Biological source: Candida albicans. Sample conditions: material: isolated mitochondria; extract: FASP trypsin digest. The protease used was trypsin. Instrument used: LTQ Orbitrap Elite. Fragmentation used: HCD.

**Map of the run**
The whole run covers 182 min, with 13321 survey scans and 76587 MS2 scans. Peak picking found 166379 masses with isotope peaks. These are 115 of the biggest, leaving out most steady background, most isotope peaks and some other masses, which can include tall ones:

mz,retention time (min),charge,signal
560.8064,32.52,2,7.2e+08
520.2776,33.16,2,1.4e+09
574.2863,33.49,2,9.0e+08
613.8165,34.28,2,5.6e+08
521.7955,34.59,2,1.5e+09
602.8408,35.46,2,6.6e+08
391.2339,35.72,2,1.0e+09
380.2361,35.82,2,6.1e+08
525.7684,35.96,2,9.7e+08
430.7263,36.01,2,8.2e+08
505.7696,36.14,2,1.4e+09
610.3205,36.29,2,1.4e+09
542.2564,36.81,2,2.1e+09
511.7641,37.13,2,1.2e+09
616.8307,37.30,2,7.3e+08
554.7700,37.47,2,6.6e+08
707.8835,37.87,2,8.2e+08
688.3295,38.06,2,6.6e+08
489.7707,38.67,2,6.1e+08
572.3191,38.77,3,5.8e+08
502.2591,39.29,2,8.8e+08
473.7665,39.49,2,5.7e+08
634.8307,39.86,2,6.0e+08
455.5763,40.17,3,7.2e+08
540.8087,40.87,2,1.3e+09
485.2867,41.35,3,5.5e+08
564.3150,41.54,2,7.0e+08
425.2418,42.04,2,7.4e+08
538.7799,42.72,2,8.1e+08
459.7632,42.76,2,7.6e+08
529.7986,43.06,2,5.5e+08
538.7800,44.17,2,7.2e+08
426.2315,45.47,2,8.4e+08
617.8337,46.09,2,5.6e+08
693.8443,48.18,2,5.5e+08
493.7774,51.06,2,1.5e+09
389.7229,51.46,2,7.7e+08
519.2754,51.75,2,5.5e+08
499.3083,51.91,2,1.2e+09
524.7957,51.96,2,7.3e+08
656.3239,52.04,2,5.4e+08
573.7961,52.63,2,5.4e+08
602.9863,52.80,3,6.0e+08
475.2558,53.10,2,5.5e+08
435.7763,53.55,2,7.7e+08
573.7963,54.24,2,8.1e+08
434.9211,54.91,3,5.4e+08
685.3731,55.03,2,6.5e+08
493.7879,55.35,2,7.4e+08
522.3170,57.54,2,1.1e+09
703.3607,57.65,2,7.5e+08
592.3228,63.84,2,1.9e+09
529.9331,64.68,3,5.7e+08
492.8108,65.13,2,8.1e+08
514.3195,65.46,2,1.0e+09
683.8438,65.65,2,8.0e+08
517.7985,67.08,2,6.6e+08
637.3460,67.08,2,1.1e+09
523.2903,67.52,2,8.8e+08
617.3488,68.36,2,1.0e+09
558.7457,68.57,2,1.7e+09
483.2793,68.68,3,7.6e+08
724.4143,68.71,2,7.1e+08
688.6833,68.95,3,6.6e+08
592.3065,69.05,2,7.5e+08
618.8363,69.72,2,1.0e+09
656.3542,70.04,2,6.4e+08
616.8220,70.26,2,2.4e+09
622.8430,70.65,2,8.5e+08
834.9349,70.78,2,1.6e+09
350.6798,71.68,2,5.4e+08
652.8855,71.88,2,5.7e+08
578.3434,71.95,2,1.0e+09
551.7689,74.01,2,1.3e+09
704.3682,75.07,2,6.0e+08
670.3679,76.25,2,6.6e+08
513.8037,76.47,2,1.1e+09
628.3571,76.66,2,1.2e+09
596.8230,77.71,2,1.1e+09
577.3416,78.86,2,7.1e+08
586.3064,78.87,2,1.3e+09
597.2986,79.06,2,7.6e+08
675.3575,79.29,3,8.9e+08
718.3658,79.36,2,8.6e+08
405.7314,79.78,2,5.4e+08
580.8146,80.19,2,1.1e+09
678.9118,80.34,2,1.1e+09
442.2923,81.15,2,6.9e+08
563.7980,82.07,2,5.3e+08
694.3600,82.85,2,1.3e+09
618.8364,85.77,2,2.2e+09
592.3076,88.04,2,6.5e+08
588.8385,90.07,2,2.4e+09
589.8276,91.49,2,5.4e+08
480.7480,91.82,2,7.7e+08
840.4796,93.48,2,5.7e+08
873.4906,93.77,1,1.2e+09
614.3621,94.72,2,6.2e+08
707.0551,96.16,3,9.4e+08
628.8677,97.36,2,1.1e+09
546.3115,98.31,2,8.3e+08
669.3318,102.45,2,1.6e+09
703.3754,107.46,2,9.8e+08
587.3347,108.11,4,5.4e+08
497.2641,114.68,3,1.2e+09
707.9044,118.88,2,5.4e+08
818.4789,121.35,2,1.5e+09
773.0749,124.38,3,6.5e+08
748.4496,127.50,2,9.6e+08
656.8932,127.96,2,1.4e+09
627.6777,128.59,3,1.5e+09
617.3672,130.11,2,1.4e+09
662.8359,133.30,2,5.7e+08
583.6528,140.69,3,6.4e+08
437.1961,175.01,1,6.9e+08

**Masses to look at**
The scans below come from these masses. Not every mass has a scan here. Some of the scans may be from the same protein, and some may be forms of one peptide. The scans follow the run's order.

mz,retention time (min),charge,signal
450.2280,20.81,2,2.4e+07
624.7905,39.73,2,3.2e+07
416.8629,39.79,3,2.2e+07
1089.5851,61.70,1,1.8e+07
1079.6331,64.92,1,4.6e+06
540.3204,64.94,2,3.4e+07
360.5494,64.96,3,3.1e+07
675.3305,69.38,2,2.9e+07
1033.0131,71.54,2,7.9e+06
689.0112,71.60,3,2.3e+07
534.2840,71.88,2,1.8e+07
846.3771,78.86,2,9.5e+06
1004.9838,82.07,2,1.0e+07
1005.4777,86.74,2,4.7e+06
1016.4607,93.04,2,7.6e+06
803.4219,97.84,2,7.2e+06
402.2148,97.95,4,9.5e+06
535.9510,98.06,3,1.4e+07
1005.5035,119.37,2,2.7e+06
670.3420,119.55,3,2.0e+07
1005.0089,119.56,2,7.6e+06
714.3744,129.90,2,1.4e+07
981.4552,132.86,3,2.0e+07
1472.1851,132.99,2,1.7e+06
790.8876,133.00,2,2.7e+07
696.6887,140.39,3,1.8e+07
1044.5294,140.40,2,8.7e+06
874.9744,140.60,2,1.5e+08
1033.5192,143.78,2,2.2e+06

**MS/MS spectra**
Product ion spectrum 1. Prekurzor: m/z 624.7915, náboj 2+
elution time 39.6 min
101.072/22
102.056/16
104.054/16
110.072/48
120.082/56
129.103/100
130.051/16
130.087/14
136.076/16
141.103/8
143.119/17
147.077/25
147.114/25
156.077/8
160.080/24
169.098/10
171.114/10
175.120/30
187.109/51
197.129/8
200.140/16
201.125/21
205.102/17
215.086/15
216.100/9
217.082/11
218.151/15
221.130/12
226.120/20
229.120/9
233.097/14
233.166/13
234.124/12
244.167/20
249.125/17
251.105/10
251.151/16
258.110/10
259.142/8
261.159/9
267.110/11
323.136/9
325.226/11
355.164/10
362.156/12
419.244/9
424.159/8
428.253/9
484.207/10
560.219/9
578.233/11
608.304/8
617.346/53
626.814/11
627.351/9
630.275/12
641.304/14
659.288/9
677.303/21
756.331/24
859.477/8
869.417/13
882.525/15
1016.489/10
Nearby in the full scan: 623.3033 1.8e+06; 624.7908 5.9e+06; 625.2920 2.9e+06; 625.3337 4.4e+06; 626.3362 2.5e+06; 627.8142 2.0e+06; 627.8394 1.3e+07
Leading candidate: MTFIDGHNDAK
How sure: very high, 99%
Source protein: Kynurenine 3-monooxygenase (BNA4, Q5A7M3)
Peaks accounted for:
129.103,y1-18
120.082,imm F
110.072,imm H
147.114,y1
756.331,y7
201.125,y2-17
205.102,a2
200.140,y2-18
104.054,imm M
215.086,b2-18
218.151,y2
130.087,y1-17
233.097,b2
641.304,y6
869.417,y8
362.156,b3-18
1016.489,y9
424.159,int DGHN

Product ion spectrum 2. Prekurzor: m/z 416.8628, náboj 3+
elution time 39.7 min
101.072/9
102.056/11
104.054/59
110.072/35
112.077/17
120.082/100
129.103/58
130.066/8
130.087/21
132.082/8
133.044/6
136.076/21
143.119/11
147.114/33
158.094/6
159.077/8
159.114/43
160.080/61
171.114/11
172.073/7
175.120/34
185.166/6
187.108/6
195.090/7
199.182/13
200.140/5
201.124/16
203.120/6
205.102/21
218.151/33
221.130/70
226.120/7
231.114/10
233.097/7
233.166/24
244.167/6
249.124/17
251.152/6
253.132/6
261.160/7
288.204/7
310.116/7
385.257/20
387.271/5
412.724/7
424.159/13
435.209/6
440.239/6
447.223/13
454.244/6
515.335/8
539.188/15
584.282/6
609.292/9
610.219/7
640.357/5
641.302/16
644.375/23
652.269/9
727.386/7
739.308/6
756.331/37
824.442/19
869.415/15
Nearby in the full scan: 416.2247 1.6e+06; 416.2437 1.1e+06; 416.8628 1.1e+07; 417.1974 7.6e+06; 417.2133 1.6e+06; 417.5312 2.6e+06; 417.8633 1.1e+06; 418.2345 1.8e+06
The same neutral mass as scan 1, in a different charge state and at about the same time. Recurring here: scan 1's b2, y1, y2, y6, y7 and y8.
Leading candidate: MTFIDGHNDAK
How sure: very high, 99%
Source protein: Kynurenine 3-monooxygenase (BNA4, Q5A7M3)
Peaks accounted for:
120.082,imm F
104.054,imm M
129.103,y1-18
756.331,y7
110.072,imm H
218.151,y2
147.114,y1
205.102,a2
130.087,y1-17
641.302,y6
201.124,y2-17
869.415,y8
447.223,y4
424.159,int DGHN
310.116,int DGH
233.097,b2
584.282,y5
435.209,y8^2+
739.308,y7-17
200.140,y2-18

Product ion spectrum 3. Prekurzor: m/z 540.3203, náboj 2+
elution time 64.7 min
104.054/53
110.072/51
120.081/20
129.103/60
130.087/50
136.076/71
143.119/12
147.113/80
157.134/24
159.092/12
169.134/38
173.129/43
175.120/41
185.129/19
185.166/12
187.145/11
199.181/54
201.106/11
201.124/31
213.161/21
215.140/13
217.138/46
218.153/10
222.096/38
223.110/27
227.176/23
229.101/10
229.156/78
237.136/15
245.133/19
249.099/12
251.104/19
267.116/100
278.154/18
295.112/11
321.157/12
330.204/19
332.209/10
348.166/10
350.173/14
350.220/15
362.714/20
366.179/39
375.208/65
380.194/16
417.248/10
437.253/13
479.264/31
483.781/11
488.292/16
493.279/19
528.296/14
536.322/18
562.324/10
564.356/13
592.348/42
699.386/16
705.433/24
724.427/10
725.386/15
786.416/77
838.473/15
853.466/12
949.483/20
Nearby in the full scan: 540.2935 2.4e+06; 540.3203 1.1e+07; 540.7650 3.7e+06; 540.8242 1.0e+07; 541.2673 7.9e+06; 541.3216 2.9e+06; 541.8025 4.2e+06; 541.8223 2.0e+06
Leading candidate: ILEHVIPMK
How sure: very high, 99%
Source protein: Kynurenine 3-monooxygenase (BNA4, Q5A7M3)
Peaks accounted for:
147.113,y1
375.208,y3
129.103,y1-18
199.181,a2
104.054,imm M
110.072,imm H
130.087,y1-17
592.348,b5
366.179,int EHV
479.264,int LEHV
705.433,b6
227.176,b2
362.714,y6^2+
493.279,b4
278.154,y2
488.292,y4
380.194,int LEH
350.220,int HVI
564.356,a5
853.466,y7
483.781,y8^2+
348.166,int EHV-18
724.427,y6
Further peaks fit a co-eluting peptide: MYSYVVYR/2 at m/z 540.76, with y1 175.120, b2 295.112, y3 437.253, y4 536.322, y5 699.386, y6 786.416, y7 949.483

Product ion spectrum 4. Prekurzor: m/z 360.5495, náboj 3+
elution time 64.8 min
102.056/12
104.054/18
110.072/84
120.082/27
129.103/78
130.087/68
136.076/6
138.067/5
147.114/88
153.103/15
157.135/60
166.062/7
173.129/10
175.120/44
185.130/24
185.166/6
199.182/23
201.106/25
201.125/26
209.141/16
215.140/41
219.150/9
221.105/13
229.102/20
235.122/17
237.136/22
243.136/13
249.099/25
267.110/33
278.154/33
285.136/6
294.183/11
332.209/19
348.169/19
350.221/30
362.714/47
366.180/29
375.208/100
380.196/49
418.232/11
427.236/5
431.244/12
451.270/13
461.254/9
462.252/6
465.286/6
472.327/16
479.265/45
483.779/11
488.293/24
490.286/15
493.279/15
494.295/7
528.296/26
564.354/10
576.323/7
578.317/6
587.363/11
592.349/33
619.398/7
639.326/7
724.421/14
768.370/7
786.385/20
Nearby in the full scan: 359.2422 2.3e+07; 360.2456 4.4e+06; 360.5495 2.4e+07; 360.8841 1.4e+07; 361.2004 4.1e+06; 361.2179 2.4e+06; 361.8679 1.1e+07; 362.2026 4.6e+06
Same neutral mass as scan 3, in a different charge state and at about the same time. Shared peaks include that scan's b5, y1, y2, y3, y4, y6, y6^2+ and y8^2+.
Leading candidate: ILEHVIPMK
How sure: very high, 99%
Source protein: Kynurenine 3-monooxygenase (BNA4, Q5A7M3)
Peaks accounted for:
375.208,y3
147.114,y1
110.072,imm H
129.103,y1-18
130.087,y1-17
380.196,int LEH
362.714,y6^2+
479.265,int LEHV
592.349,b5
278.154,y2
350.221,int HVI
366.180,int EHV
488.293,y4
199.182,a2
348.169,int EHV-18
104.054,imm M
493.279,b4
724.421,y6
102.056,imm E
587.363,y5
294.183,y5^2+
483.779,y8^2+
418.232,y7-18^2+
564.354,a5
465.286,a4
427.236,y7^2+

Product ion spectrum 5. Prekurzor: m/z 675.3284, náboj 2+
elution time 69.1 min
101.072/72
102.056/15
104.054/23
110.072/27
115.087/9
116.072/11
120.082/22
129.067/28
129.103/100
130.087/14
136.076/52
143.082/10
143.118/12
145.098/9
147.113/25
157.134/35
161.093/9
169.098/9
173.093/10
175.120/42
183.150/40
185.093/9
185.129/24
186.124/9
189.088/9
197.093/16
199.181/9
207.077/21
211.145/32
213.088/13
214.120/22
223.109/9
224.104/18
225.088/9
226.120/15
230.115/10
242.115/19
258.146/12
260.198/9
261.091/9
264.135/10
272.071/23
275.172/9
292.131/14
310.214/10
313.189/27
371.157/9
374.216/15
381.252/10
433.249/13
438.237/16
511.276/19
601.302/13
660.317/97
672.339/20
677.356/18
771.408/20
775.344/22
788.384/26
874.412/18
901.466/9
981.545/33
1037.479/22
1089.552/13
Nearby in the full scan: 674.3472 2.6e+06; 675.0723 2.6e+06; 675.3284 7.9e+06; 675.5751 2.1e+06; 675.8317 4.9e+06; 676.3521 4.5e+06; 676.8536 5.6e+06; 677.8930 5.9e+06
Leading candidate: ALQYVDPAMADR
How sure: high, 90%
Source protein: Kynurenine 3-monooxygenase (BNA4, Q5A7M3)
Peaks accounted for:
660.317,y6
101.072,imm Q
136.076,imm Y
175.120,y1
157.134,a2
313.189,b3
185.129,b2
104.054,imm M
775.344,y7
1037.479,y9
672.339,b6-18
874.412,y8

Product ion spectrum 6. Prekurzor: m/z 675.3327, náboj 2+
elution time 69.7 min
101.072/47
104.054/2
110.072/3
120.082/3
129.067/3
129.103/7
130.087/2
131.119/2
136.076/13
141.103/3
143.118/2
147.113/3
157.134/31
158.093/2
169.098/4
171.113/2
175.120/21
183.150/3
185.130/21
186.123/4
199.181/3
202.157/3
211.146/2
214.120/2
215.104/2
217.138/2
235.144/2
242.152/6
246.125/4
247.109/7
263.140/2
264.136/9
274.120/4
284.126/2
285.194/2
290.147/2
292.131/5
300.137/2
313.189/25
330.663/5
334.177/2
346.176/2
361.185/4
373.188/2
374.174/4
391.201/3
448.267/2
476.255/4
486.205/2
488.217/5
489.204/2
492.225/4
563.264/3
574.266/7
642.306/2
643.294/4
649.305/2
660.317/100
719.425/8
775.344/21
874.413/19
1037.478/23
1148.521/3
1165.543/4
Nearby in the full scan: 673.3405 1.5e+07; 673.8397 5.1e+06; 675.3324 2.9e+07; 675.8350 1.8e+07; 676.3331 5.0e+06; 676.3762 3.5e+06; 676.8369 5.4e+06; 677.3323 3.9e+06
The same precursor as scan 5. Shared peaks include that scan's b2, b3, y1, y6, y7, y8 and y9.
Leading candidate: ALQYVDPAMADR
How sure: very high, 99%
Source protein: Kynurenine 3-monooxygenase (BNA4, Q5A7M3)
Peaks accounted for:
660.317,y6
101.072,imm Q
157.134,a2
313.189,b3
1037.478,y9
175.120,y1
775.344,y7
185.130,b2
874.413,y8
136.076,imm Y
264.136,int QY-28
574.266,y10-18^2+
242.152,int LQ
292.131,int QY
330.663,y6^2+
476.255,b4
361.185,y3
169.098,int PA
643.294,y6-17
492.225,y4
1165.543,y10
1148.521,y10-17
563.264,y5
391.201,int QYV
141.103,int PA-28
104.054,imm M
263.140,int YV
215.104,int VD
642.306,y6-18
235.144,int YV-28
284.126,int DPA
486.205,int PAMAD
300.137,int PAM
285.194,a3
158.093,y1-17
290.147,y2

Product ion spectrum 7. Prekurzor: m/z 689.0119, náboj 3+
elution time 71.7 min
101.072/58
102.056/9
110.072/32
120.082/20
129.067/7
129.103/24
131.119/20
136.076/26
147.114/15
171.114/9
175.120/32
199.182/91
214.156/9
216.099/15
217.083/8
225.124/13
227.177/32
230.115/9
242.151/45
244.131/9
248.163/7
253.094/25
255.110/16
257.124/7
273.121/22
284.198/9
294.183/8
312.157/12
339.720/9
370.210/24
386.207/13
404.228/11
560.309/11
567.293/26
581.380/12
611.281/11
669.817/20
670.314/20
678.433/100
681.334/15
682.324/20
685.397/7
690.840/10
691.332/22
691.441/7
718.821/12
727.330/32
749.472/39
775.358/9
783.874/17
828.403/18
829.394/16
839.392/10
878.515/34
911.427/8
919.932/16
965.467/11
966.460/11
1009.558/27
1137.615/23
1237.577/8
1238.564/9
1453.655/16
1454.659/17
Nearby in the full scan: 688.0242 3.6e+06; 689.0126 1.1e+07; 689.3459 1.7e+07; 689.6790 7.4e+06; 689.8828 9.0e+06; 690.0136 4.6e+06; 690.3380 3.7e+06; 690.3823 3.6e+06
Leading candidate: ILGSQINTGNTHFNYTQR at M+1
How sure: high, 90%
Source protein: Aldehyde dehydrogenase (NAD(P)(+)) (ALD5, A0A1D8PGT5)
Peaks accounted for:
199.182,a2
101.072,imm Q
110.072,imm H
175.120,y1
227.177,b2
567.293,y4
136.076,imm Y
273.121,int GSQ
120.082,imm F
670.314,y11^2+ isotope
669.817,y11^2+
828.403,y6
255.110,int GSQ-18
681.334,y5
386.207,int LGSQ
404.228,y3
965.467,y7
284.198,b3
1237.577,y10

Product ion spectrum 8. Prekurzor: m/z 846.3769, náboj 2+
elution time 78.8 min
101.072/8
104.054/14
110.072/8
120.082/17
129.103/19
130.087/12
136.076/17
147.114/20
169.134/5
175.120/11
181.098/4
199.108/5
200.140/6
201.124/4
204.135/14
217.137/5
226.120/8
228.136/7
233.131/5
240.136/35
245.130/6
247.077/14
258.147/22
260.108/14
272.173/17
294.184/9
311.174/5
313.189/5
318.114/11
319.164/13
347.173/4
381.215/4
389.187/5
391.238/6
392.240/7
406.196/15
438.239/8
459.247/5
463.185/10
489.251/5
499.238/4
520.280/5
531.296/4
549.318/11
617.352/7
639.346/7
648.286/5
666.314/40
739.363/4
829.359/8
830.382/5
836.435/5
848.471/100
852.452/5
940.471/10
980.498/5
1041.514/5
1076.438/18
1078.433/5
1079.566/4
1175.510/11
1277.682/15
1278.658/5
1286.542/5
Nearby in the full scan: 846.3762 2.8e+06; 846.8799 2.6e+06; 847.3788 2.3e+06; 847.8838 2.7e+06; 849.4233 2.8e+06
Leading candidate: GSLMQVSC[Carbamidomethyl]YPYSN[Deamidated]GK
How sure: very high, 99%
Source protein: Kynurenine 3-monooxygenase (BNA4, Q5A7M3)
Peaks accounted for:
666.314,y6
240.136,b3-18
258.147,b3
147.114,y1
129.103,y1-18
1076.438,y9
136.076,imm Y
406.196,y4
104.054,imm M
204.135,y2
319.164,y3
130.087,y1-17
1175.510,y10
463.185,int PYSN[Deamidated]
101.072,imm Q
389.187,b4
499.238,b5-18

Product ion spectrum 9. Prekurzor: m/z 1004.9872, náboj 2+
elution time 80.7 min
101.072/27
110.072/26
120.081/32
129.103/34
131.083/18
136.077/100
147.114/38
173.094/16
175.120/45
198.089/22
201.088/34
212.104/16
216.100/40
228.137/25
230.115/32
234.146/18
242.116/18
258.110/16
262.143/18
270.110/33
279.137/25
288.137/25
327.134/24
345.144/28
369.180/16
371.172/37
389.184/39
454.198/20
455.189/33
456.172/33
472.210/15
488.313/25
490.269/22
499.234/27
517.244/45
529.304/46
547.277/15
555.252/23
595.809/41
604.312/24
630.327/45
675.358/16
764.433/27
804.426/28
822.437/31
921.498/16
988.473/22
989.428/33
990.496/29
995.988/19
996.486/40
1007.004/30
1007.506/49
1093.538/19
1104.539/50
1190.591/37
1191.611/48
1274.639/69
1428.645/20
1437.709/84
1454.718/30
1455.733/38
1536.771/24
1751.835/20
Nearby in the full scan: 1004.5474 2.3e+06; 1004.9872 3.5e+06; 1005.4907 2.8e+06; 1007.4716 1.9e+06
Leading candidate: QESQVYGLNGESINSIDR
How sure: very high, 99%
Source protein: Kynurenine 3-monooxygenase (BNA4, Q5A7M3)
Peaks accounted for:
136.077,imm Y
1437.709,y13
1274.639,y12
1104.539,y10
175.120,y1
996.486,precursor-17^2+
456.172,b4-17
455.189,b4-18
230.115,a2
990.496,y9
804.426,y7
345.144,b3
101.072,a1
1536.771,y14
604.312,y5
327.134,b3-18
555.252,b5-17
490.269,y4
995.988,precursor-18^2+
258.110,b2

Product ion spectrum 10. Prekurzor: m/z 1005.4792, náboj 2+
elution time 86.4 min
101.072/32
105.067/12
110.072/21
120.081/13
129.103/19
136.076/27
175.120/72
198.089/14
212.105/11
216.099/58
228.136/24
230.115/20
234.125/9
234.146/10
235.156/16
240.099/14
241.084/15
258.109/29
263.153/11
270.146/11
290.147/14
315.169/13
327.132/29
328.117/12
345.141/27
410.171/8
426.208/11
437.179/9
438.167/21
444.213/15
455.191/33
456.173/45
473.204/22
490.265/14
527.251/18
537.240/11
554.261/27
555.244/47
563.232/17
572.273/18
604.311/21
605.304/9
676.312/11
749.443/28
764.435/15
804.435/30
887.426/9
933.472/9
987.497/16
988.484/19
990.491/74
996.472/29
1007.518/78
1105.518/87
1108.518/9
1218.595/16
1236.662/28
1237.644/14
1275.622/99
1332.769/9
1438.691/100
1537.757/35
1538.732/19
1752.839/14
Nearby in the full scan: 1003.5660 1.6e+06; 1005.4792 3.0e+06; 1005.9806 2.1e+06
Against scan 9, the neutral mass is about 0.98 Da heavier. Shared peaks include scan 9's b2, b3, y1, y4, y5, y7 and y9. Moved by the same mass: that scan's y10 to 1105.518, y12 to 1275.622, y13 to 1438.691, y14 to 1537.757.
Leading candidate: QESQVYGLN[Deamidated]GESINSIDR
How sure: very high, 99%
Source protein: Kynurenine 3-monooxygenase (BNA4, Q5A7M3)
Peaks accounted for:
1438.691,y13
1275.622,y12
1105.518,y10
990.491,y9
175.120,y1
216.099,int SQ
555.244,b5-17
456.173,b4-17
1537.757,y14
455.191,b4-18
101.072,a1
804.435,y7
258.109,b2
327.132,b3-18
996.472,precursor-18^2+
345.141,b3
136.076,imm Y
554.261,b5-18
228.136,int QV
473.204,b4
604.311,y5
230.115,a2
572.273,b5
1218.595,y11
444.213,int ESQV
241.084,b2-17
198.089,int SQ-18
1752.839,y16
290.147,y2
490.265,y4
240.099,b2-18
315.169,int SQV
328.117,b3-17
933.472,y8
887.426,b8-18

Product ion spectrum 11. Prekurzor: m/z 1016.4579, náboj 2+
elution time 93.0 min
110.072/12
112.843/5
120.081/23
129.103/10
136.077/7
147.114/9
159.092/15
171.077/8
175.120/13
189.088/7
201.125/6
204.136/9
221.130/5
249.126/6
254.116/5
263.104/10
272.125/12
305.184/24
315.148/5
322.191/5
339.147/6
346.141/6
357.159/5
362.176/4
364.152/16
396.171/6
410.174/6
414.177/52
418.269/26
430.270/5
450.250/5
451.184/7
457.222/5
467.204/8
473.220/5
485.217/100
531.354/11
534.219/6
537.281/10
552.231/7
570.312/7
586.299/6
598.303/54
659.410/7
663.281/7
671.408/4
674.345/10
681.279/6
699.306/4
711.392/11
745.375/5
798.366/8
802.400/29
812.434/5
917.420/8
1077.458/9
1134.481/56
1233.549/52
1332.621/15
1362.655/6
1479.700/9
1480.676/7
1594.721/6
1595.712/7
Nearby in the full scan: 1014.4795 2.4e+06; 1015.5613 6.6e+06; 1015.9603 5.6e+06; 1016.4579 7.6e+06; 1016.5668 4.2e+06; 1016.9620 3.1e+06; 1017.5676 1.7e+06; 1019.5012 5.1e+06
Leading candidate: TSTFDFVVGC[Carbamidomethyl]DGAHSQFR at M+1
How sure: very high, 99%
Source protein: Kynurenine 3-monooxygenase (BNA4, Q5A7M3)
Peaks accounted for:
1134.481,y10
1233.549,y11
802.400,y7
120.081,imm F
364.152,int TFD
1332.621,y12
175.120,y1
272.125,b3-18
110.072,imm H
537.281,y4
674.345,y5
1077.458,y9
1479.700,y13
171.077,b2-18
917.420,y8
798.366,b7
552.231,b5
189.088,b2
1595.712,y14 isotope
451.184,int STFD
534.219,b5-18
410.174,int FDF
1594.721,y14
681.279,b6-18
346.141,int TFD-18
322.191,y2
745.375,y6
450.250,y3
699.306,b6
362.176,int DFV

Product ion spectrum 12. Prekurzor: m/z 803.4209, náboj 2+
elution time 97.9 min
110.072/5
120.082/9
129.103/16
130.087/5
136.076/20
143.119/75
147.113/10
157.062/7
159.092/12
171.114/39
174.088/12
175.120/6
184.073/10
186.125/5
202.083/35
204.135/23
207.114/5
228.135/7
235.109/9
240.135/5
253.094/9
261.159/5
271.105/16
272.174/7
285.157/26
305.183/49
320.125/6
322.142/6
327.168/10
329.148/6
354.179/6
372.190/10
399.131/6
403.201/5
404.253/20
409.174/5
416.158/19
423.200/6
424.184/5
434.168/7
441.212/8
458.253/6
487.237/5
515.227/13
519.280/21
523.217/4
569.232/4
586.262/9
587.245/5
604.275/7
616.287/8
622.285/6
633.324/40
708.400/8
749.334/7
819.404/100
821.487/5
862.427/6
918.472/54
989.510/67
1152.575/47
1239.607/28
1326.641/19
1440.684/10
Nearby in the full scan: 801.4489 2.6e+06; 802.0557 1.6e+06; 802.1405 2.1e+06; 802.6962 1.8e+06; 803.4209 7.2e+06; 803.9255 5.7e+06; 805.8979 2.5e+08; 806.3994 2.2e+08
Leading candidate: FSIDANHLHIWPR
How sure: high, 90%
Source protein: Kynurenine 3-monooxygenase (BNA4, Q5A7M3)
Peaks accounted for:
159.092,imm W
120.082,imm F
235.109,b2
441.212,b8-17^2+
708.400,y5
272.174,y2
458.253,y3
175.120,y1
207.114,a2
110.072,imm H
821.487,y6

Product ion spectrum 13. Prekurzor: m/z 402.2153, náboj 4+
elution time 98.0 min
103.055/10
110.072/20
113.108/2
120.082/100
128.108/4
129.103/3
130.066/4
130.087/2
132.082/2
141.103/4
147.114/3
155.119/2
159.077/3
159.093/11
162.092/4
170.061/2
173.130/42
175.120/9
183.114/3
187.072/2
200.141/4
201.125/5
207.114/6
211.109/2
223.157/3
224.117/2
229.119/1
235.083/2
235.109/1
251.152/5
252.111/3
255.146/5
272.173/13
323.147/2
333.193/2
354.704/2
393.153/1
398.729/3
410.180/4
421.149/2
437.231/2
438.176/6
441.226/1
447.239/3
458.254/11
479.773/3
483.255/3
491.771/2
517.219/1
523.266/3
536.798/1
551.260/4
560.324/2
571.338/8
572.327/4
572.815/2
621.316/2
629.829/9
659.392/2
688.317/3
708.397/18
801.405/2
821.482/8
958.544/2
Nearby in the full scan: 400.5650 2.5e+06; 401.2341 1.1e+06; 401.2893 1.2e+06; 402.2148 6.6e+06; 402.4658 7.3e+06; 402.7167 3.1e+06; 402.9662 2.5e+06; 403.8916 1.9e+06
The same neutral mass as scan 12, at another charge and at about the same time. The peaks in common include scan 12's b2, y1, y2, y3, y5 and y6.
Leading candidate: FSIDANHLHIWPR
How sure: very high, 99%
Source protein: Kynurenine 3-monooxygenase (BNA4, Q5A7M3)
Peaks accounted for:
120.082,imm F
173.130,int SI-28
110.072,imm H
708.397,y5
272.173,y2
159.093,imm W
458.254,y3
175.120,y1
629.829,y10^2+
821.482,y6
571.338,y4
207.114,a2
438.176,int DANH
201.125,int SI
255.146,y2-17
251.152,int HL
159.077,int DA-28
223.157,int HL-28
479.773,y7^2+
183.114,int SI-18
252.111,int NH
621.316,y10-17^2+
323.147,int ANH
958.544,y7
224.117,int NH-28
354.704,y5^2+
187.072,int DA
437.231,int HIW
441.226,y3-17
235.109,b2
536.798,y8^2+
229.119,int ID

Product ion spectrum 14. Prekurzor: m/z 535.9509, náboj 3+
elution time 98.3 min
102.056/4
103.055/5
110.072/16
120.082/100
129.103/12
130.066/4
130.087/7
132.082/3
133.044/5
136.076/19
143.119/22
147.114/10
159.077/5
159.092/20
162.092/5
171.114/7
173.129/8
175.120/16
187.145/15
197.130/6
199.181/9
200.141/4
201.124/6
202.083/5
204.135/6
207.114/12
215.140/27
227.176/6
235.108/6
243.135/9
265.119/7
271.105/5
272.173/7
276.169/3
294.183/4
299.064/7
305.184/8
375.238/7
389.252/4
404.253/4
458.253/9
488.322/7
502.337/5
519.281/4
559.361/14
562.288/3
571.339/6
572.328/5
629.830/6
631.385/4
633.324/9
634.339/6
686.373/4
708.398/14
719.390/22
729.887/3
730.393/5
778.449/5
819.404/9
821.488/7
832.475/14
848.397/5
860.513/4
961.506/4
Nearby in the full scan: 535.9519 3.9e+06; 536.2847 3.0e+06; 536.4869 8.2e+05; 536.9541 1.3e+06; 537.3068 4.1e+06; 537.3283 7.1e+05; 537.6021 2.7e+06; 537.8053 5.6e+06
The same neutral mass as scan 13, at another charge and at about the same time. Recurring here: scan 13's b2, y1, y2, y3, y4, y5, y6 and y10^2+.
Leading candidate: FSIDANHLHIWPR
How sure: very high, 99%
Source protein: Kynurenine 3-monooxygenase (BNA4, Q5A7M3)
Peaks accounted for:
120.082,imm F
159.092,imm W
110.072,imm H
175.120,y1
708.398,y5
207.114,a2
458.253,y3
821.488,y6
272.173,y2
235.108,b2
571.339,y4
629.830,y10^2+
730.393,y12^2+ isotope
686.373,y11^2+
729.887,y12^2+
Further peaks fit a co-eluting peptide: EYFELLTR/2 at m/z 535.78, with y2 276.169, y3 389.252, y4 502.337, y5 631.385, y6 778.449

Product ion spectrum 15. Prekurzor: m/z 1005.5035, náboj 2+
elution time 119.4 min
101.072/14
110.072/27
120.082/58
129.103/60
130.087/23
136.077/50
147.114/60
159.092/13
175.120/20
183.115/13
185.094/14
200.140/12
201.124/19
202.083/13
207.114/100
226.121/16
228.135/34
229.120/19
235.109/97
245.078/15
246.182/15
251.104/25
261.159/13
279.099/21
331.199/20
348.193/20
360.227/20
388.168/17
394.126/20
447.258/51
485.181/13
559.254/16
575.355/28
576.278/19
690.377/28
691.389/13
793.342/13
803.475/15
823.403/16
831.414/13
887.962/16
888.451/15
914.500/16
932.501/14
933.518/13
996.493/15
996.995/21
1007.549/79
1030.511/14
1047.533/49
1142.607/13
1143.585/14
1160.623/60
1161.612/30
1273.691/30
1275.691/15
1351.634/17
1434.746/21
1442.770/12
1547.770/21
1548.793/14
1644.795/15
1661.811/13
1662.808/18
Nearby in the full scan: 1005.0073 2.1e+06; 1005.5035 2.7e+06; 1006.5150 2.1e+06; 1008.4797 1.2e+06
Leading candidate: SFLNNC[Carbamidomethyl]LLDELDKSNVK at M+1
How sure: high, 90%
Source protein: Kynurenine 3-monooxygenase (BNA4, Q5A7M3)
Peaks accounted for:
207.114,a2
235.109,b2
1160.623,y10
147.114,y1
129.103,y1-18
120.082,imm F
447.258,y4
1047.533,y9
228.135,int LN
1273.691,y11
690.377,y6
575.355,y5
130.087,y1-17
996.995,precursor-17^2+ isotope
1547.770,y13
348.193,b3
360.227,y3
576.278,b5
229.120,int LD
201.124,int LD-28
1662.808,y14 isotope
388.168,int NC[Carbamidomethyl]L
559.254,b5-17
914.500,y8-18
887.962,y15^2+
803.475,y7
1644.795,y14-17
246.182,y2
245.078,int DE
996.493,precursor-17^2+
932.501,y8
1030.511,y9-17
1143.585,y10-17
202.083,int SN
831.414,y14^2+
261.159,int FL
1142.607,y10-18
1661.811,y14
200.140,int LN-28

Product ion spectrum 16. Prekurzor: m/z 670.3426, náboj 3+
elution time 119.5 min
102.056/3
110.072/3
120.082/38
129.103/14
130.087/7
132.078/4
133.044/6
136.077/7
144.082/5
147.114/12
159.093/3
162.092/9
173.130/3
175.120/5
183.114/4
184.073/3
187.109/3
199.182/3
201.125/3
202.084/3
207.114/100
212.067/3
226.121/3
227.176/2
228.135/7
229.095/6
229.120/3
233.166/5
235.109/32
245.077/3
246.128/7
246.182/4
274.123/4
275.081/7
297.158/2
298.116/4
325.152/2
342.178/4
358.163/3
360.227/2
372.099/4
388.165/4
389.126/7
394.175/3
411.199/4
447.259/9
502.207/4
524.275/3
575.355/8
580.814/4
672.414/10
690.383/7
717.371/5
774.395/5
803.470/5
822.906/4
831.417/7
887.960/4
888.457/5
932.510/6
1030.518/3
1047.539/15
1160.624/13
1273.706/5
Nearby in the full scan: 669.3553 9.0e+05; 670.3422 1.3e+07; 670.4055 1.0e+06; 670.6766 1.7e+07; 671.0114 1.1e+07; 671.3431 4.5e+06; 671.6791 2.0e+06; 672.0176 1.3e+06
Leading candidate: SFLNNC[Carbamidomethyl]LLDELDKSNVK
How sure: very high, 99%
Source protein: Kynurenine 3-monooxygenase (BNA4, Q5A7M3)
Peaks accounted for:
207.114,a2
120.082,imm F
235.109,b2
1047.539,y9
129.103,y1-18
1160.624,y10
147.114,y1
447.259,y4
575.355,y5
831.417,y14^2+
389.126,int NNC[Carbamidomethyl]
246.128,int C[Carbamidomethyl]L-28
275.081,int NC[Carbamidomethyl]
228.135,int LN
690.383,y6
130.087,y1-17
229.095,int NN
932.510,y8
133.044,imm C(cam)
803.470,y7
1273.706,y11
774.395,y13^2+
888.457,y15^2+ isotope
717.371,y12^2+
580.814,y10^2+
822.906,y14-17^2+
388.165,int NC[Carbamidomethyl]L
887.960,y15^2+
342.178,int LNN
246.182,y2
274.123,int C[Carbamidomethyl]L
502.207,int LNNC[Carbamidomethyl]
199.182,int LL-28
245.077,int DE
229.120,int LD
524.275,y9^2+
201.125,int LD-28
102.056,imm E
358.163,int LDE
1030.518,y9-17
202.084,int SN
184.073,int SN-18
227.176,int LL
360.227,y3

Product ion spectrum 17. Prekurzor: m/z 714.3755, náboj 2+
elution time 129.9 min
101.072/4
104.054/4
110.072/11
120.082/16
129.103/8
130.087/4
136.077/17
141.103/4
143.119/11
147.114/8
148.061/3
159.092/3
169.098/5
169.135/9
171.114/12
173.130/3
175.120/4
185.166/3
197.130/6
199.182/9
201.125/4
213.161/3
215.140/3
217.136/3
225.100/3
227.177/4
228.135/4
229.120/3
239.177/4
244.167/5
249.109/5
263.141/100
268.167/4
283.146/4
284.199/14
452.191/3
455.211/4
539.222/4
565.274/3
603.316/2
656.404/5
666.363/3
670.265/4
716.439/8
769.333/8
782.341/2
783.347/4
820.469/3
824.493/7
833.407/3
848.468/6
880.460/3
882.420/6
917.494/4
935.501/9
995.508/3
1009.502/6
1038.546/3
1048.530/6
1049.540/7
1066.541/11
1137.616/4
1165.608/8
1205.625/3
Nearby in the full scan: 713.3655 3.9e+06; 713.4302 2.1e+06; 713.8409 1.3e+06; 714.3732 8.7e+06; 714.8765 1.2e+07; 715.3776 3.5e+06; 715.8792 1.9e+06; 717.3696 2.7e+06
Leading candidate: GIILGDAAHSMVPF
How sure: moderate, 75%
Source protein: Kynurenine 3-monooxygenase (BNA4, Q5A7M3), if the peptide is right
Peaks accounted for:
263.141,y2
120.082,imm F
284.199,b3
171.114,b2
110.072,imm H
143.119,a2
1066.541,b11
169.135,int VP-28
935.501,b10
199.182,int II-28
1165.608,b12
1049.540,b11-18 isotope
1048.530,b11-18
848.468,b9
197.130,int VP
455.211,int HSMV
227.177,int II
1137.616,a12
104.054,imm M
917.494,b10-18
225.100,int HS
820.469,a9
1038.546,a11

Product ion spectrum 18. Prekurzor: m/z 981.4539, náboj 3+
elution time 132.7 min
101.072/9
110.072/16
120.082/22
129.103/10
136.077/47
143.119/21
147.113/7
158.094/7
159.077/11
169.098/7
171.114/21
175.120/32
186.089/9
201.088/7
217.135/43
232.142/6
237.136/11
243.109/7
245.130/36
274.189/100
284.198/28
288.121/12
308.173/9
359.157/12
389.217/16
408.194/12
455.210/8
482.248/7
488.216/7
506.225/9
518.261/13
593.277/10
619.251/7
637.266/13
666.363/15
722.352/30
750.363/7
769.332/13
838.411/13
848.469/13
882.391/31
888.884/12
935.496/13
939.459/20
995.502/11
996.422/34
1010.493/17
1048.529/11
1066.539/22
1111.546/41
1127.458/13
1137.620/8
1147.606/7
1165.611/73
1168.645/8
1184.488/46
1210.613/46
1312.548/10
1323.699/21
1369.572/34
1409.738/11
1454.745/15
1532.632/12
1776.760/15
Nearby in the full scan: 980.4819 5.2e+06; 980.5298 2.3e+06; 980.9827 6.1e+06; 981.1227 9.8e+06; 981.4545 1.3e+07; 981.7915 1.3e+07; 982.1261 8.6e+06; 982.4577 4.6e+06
Leading candidate: GIILGDAAHSMVPFYGQGMNC[Carbamidomethyl]GFEDVR at M+1
How sure: very high, 99%
Source protein: Kynurenine 3-monooxygenase (BNA4, Q5A7M3)
Peaks accounted for:
274.189,y2
1165.611,b12
136.077,imm Y
1184.488,y10
217.135,int PF-28
245.130,int PF
996.422,y8
1369.572,y12
175.120,y1
882.391,y7
722.352,y6
284.198,b3
1066.539,b11
120.082,imm F
143.119,a2
171.114,b2
389.217,y3
110.072,imm H
1776.760,y15
935.496,b10
848.469,b9
518.261,y4
1127.458,y9
1532.632,y13
408.194,int PFY
888.884,y15^2+
1048.529,b11-18
1409.738,b14
593.277,int PFYGQ
1312.548,y11
186.089,int GQ
101.072,imm Q
1137.620,a12
455.210,int HSMV
243.109,int GQG
1147.606,b12-18
158.094,y1-17

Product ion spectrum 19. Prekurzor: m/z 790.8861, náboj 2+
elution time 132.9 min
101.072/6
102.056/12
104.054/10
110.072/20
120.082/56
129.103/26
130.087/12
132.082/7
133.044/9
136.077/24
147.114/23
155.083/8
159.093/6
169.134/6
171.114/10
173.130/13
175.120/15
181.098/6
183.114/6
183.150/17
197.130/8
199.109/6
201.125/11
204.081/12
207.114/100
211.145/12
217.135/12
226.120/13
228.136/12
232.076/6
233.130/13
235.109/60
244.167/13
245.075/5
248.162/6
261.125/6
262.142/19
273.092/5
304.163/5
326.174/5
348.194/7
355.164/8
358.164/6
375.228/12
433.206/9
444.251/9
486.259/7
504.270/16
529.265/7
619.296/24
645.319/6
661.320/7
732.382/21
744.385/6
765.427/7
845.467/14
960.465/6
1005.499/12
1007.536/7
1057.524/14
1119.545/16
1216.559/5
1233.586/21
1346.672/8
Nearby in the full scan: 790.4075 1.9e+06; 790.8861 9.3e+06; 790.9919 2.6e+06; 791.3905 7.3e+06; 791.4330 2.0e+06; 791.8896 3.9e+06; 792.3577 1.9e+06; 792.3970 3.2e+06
Relative to scan 16, this peptide measures about 428.25 Da lighter. Shared peaks include that scan's b2 and y1. Moved by the same mass: that scan's y6 to 262.142 (y2 here), y7 to 375.228 (y3 here), y8 to 504.270 (y4 here), y9 to 619.296 (y5 here), y10 to 732.382 (y6 here).
Leading candidate: SFLNNC[Carbamidomethyl]LLDELDK
How sure: very high, 99%
Source protein: Kynurenine 3-monooxygenase (BNA4, Q5A7M3)
Peaks accounted for:
207.114,a2
235.109,b2
120.082,imm F
129.103,y1-18
619.296,y5
147.114,y1
1233.586,y10
732.382,y6
262.142,y2
504.270,y4
1119.545,y9
845.467,y7
1005.499,y8
228.136,int LN
102.056,imm E
375.228,y3
130.087,y1-17
133.044,imm C(cam)
1346.672,y11
486.259,y4-18
348.194,b3
358.164,int LDE
1216.559,y10-17

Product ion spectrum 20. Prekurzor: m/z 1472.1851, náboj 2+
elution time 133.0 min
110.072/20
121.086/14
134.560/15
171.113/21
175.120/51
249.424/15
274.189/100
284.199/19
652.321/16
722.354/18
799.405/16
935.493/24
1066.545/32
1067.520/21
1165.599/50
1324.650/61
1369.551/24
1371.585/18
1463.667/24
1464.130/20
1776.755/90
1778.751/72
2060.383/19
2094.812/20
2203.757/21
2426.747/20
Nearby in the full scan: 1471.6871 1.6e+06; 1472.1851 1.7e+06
Leading candidate: GIILGDAAHSMVPFYGQGMNC[Carbamidomethyl]GFEDVR at M+2
How sure: high, 90%
Source protein: Kynurenine 3-monooxygenase (BNA4, Q5A7M3)
Peaks accounted for:
274.189,y2
1776.755,y15
175.120,y1
1165.599,b12
1066.545,b11
1369.551,y12
935.493,b10
171.113,b2
110.072,imm H
284.199,b3
722.354,y6

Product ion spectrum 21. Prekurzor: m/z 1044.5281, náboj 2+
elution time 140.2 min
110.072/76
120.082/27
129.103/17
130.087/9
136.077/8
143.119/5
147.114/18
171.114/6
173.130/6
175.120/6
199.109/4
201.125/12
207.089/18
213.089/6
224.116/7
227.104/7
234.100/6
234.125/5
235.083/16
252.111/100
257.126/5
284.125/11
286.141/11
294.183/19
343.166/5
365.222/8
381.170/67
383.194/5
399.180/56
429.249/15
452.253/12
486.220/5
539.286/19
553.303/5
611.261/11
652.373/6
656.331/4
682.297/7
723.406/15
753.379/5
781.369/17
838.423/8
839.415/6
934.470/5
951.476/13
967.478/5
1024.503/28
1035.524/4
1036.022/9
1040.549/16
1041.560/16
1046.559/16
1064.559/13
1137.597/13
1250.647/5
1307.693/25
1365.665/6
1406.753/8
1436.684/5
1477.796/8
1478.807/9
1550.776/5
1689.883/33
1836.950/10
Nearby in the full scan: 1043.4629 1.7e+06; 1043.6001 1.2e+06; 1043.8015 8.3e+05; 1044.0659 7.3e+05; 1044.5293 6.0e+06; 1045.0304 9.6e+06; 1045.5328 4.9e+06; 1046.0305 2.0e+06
Leading candidate: HNFPDAVGLIGEDALSSAFK
How sure: very high, 99%
Source protein: Kynurenine 3-monooxygenase (BNA4, Q5A7M3)
Peaks accounted for:
252.111,b2
110.072,imm H
381.170,b3-18
399.180,b3
1689.883,y17
1024.503,y10
120.082,imm F
1307.693,y13
294.183,y2
539.286,y5
147.114,y1
129.103,y1-18
781.369,b7
235.083,b2-17
1046.559,b10-18
723.406,y7
951.476,b9
1064.559,b10
1137.597,y11
201.125,int LS
452.253,y4
611.261,b5
286.141,int DAV
284.125,int PDA
1836.950,y18
1478.807,y15 isotope
130.087,y1-17
1036.022,precursor-17^2+
365.222,y3
1477.796,y15
1406.753,y14
682.297,b6
224.116,a2
213.089,int PD
171.114,int AV
173.130,int LS-28
652.373,y6
1365.665,b13
234.100,b2-18
1436.684,b14
967.478,y9
553.303,int PDAVGL
143.119,int AV-28
383.194,int PDAV
343.166,int DAVG
1035.524,precursor-18^2+

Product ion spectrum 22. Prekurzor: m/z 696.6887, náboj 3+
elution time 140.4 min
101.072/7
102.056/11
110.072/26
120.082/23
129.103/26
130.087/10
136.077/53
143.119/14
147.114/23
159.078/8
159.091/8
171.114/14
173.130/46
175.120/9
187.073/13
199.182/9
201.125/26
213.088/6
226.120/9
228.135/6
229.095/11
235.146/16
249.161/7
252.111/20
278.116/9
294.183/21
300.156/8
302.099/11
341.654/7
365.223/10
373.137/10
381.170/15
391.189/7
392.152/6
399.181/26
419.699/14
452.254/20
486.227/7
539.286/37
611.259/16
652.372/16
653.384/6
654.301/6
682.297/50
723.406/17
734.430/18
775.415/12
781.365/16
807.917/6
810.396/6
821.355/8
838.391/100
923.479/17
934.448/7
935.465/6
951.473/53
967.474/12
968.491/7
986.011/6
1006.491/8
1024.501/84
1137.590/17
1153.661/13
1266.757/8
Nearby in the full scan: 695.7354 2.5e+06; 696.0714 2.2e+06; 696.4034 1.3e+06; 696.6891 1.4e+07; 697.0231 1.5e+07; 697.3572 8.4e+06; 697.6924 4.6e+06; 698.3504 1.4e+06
Same neutral mass as scan 21, at another charge and at about the same time. Shared peaks include scan 21's y3, y4, y5, y6, y7, y9, y10 and y11.
Leading candidate: HNFPDAVGLIGEDALSSAFK
How sure: very high, 99%
Source protein: Kynurenine 3-monooxygenase (BNA4, Q5A7M3)
Peaks accounted for:
838.391,b8
1024.501,y10
951.473,b9
682.297,b6
173.130,int LS-28
539.286,y5
110.072,imm H
129.103,y1-18
201.125,int LS
399.181,b3
147.114,y1
120.082,imm F
294.183,y2
452.254,y4
252.111,b2
723.406,y7
1137.590,y11
923.479,a9
781.365,b7
652.372,y6
611.259,b5
381.170,b3-18
171.114,int AV
419.699,b8^2+
143.119,int AV-28
187.073,int DA
967.474,y9
102.056,imm E
302.099,int GED
365.223,y3
130.087,y1-17
373.137,int GEDA
159.078,int SA
1006.491,y10-18
821.355,b8-17
300.156,int IGE
391.189,b7^2+
341.654,b6^2+
934.448,b9-17
228.135,int AVG
654.301,a6
810.396,b16-17^2+
213.088,int PD

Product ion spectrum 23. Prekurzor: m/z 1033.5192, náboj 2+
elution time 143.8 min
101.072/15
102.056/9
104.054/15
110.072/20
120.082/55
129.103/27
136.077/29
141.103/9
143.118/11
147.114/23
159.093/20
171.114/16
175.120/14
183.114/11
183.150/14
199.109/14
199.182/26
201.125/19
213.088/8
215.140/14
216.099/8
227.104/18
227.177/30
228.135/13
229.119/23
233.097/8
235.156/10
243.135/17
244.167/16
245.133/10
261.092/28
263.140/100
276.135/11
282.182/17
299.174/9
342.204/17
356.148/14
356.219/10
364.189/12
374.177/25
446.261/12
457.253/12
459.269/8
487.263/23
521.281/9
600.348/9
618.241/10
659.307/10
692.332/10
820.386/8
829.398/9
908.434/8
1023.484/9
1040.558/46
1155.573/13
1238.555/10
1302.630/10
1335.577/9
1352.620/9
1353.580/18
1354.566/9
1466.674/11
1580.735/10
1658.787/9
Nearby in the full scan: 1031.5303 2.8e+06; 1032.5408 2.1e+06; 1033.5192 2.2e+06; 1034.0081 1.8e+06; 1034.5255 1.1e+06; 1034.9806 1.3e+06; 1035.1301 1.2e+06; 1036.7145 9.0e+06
Leading candidate: ILMELIDTNN[Deamidated]GDIEEAFK
How sure: moderate, 80%
Source protein: Kynurenine 3-monooxygenase (BNA4, Q5A7M3), if the peptide is right
Peaks accounted for:
120.082,imm F
227.177,b2
129.103,y1-18
199.182,a2
374.177,int LME
147.114,y1
487.263,b4
1353.580,y12
342.204,int LID
104.054,imm M
1466.674,y13
1238.555,y11
356.219,int ELI
1335.577,y12-18
600.348,b5
102.056,imm E
1023.484,y9
459.269,a4
908.434,y8

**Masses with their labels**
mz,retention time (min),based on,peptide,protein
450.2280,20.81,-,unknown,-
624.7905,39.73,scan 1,MTFIDGHNDAK,BNA4
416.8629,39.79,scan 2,MTFIDGHNDAK,BNA4
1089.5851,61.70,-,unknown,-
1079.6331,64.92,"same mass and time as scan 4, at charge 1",ILEHVIPMK,BNA4
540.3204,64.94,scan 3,ILEHVIPMK,BNA4
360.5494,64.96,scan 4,ILEHVIPMK,BNA4
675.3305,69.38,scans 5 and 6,ALQYVDPAMADR,BNA4
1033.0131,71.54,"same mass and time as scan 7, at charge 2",ILGSQINTGNTHFNYTQR at M+1,ALD5
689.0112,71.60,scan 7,ILGSQINTGNTHFNYTQR at M+1,ALD5
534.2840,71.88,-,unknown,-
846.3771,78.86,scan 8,GSLMQVSC[Carbamidomethyl]YPYSN[Deamidated]GK,BNA4
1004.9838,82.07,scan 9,QESQVYGLNGESINSIDR,BNA4
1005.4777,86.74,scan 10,QESQVYGLN[Deamidated]GESINSIDR,BNA4
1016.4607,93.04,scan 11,TSTFDFVVGC[Carbamidomethyl]DGAHSQFR at M+1,BNA4
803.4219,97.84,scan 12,FSIDANHLHIWPR,BNA4
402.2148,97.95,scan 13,FSIDANHLHIWPR,BNA4
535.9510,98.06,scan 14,FSIDANHLHIWPR,BNA4
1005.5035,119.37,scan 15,SFLNNC[Carbamidomethyl]LLDELDKSNVK at M+1,BNA4
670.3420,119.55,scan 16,SFLNNC[Carbamidomethyl]LLDELDKSNVK,BNA4
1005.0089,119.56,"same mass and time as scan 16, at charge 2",SFLNNC[Carbamidomethyl]LLDELDKSNVK,BNA4
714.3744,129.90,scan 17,GIILGDAAHSMVPF (uncertain),"BNA4, if the peptide is right"
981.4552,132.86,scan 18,GIILGDAAHSMVPFYGQGMNC[Carbamidomethyl]GFEDVR at M+1,BNA4
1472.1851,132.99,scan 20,GIILGDAAHSMVPFYGQGMNC[Carbamidomethyl]GFEDVR at M+2,BNA4
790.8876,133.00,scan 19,SFLNNC[Carbamidomethyl]LLDELDK,BNA4
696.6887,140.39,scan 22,HNFPDAVGLIGEDALSSAFK,BNA4
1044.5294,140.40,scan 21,HNFPDAVGLIGEDALSSAFK,BNA4
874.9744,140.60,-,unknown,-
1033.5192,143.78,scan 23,ILMELIDTNN[Deamidated]GDIEEAFK (uncertain),"BNA4, if the peptide is right"

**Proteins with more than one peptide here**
- Scans 1, 2, 3, 4, 5, 6, 8, 9, 10, 11, 12, 13, 14, 15, 16, 18, 19, 20, 21 and 22: 11 peptides of Kynurenine 3-monooxygenase (BNA4, Q5A7M3). These scans cover residues 66-86, 98-132, 150-178, 213-225, 266-285 and 290-331 of its 456 residues. Scans 17 and 23 may belong here too.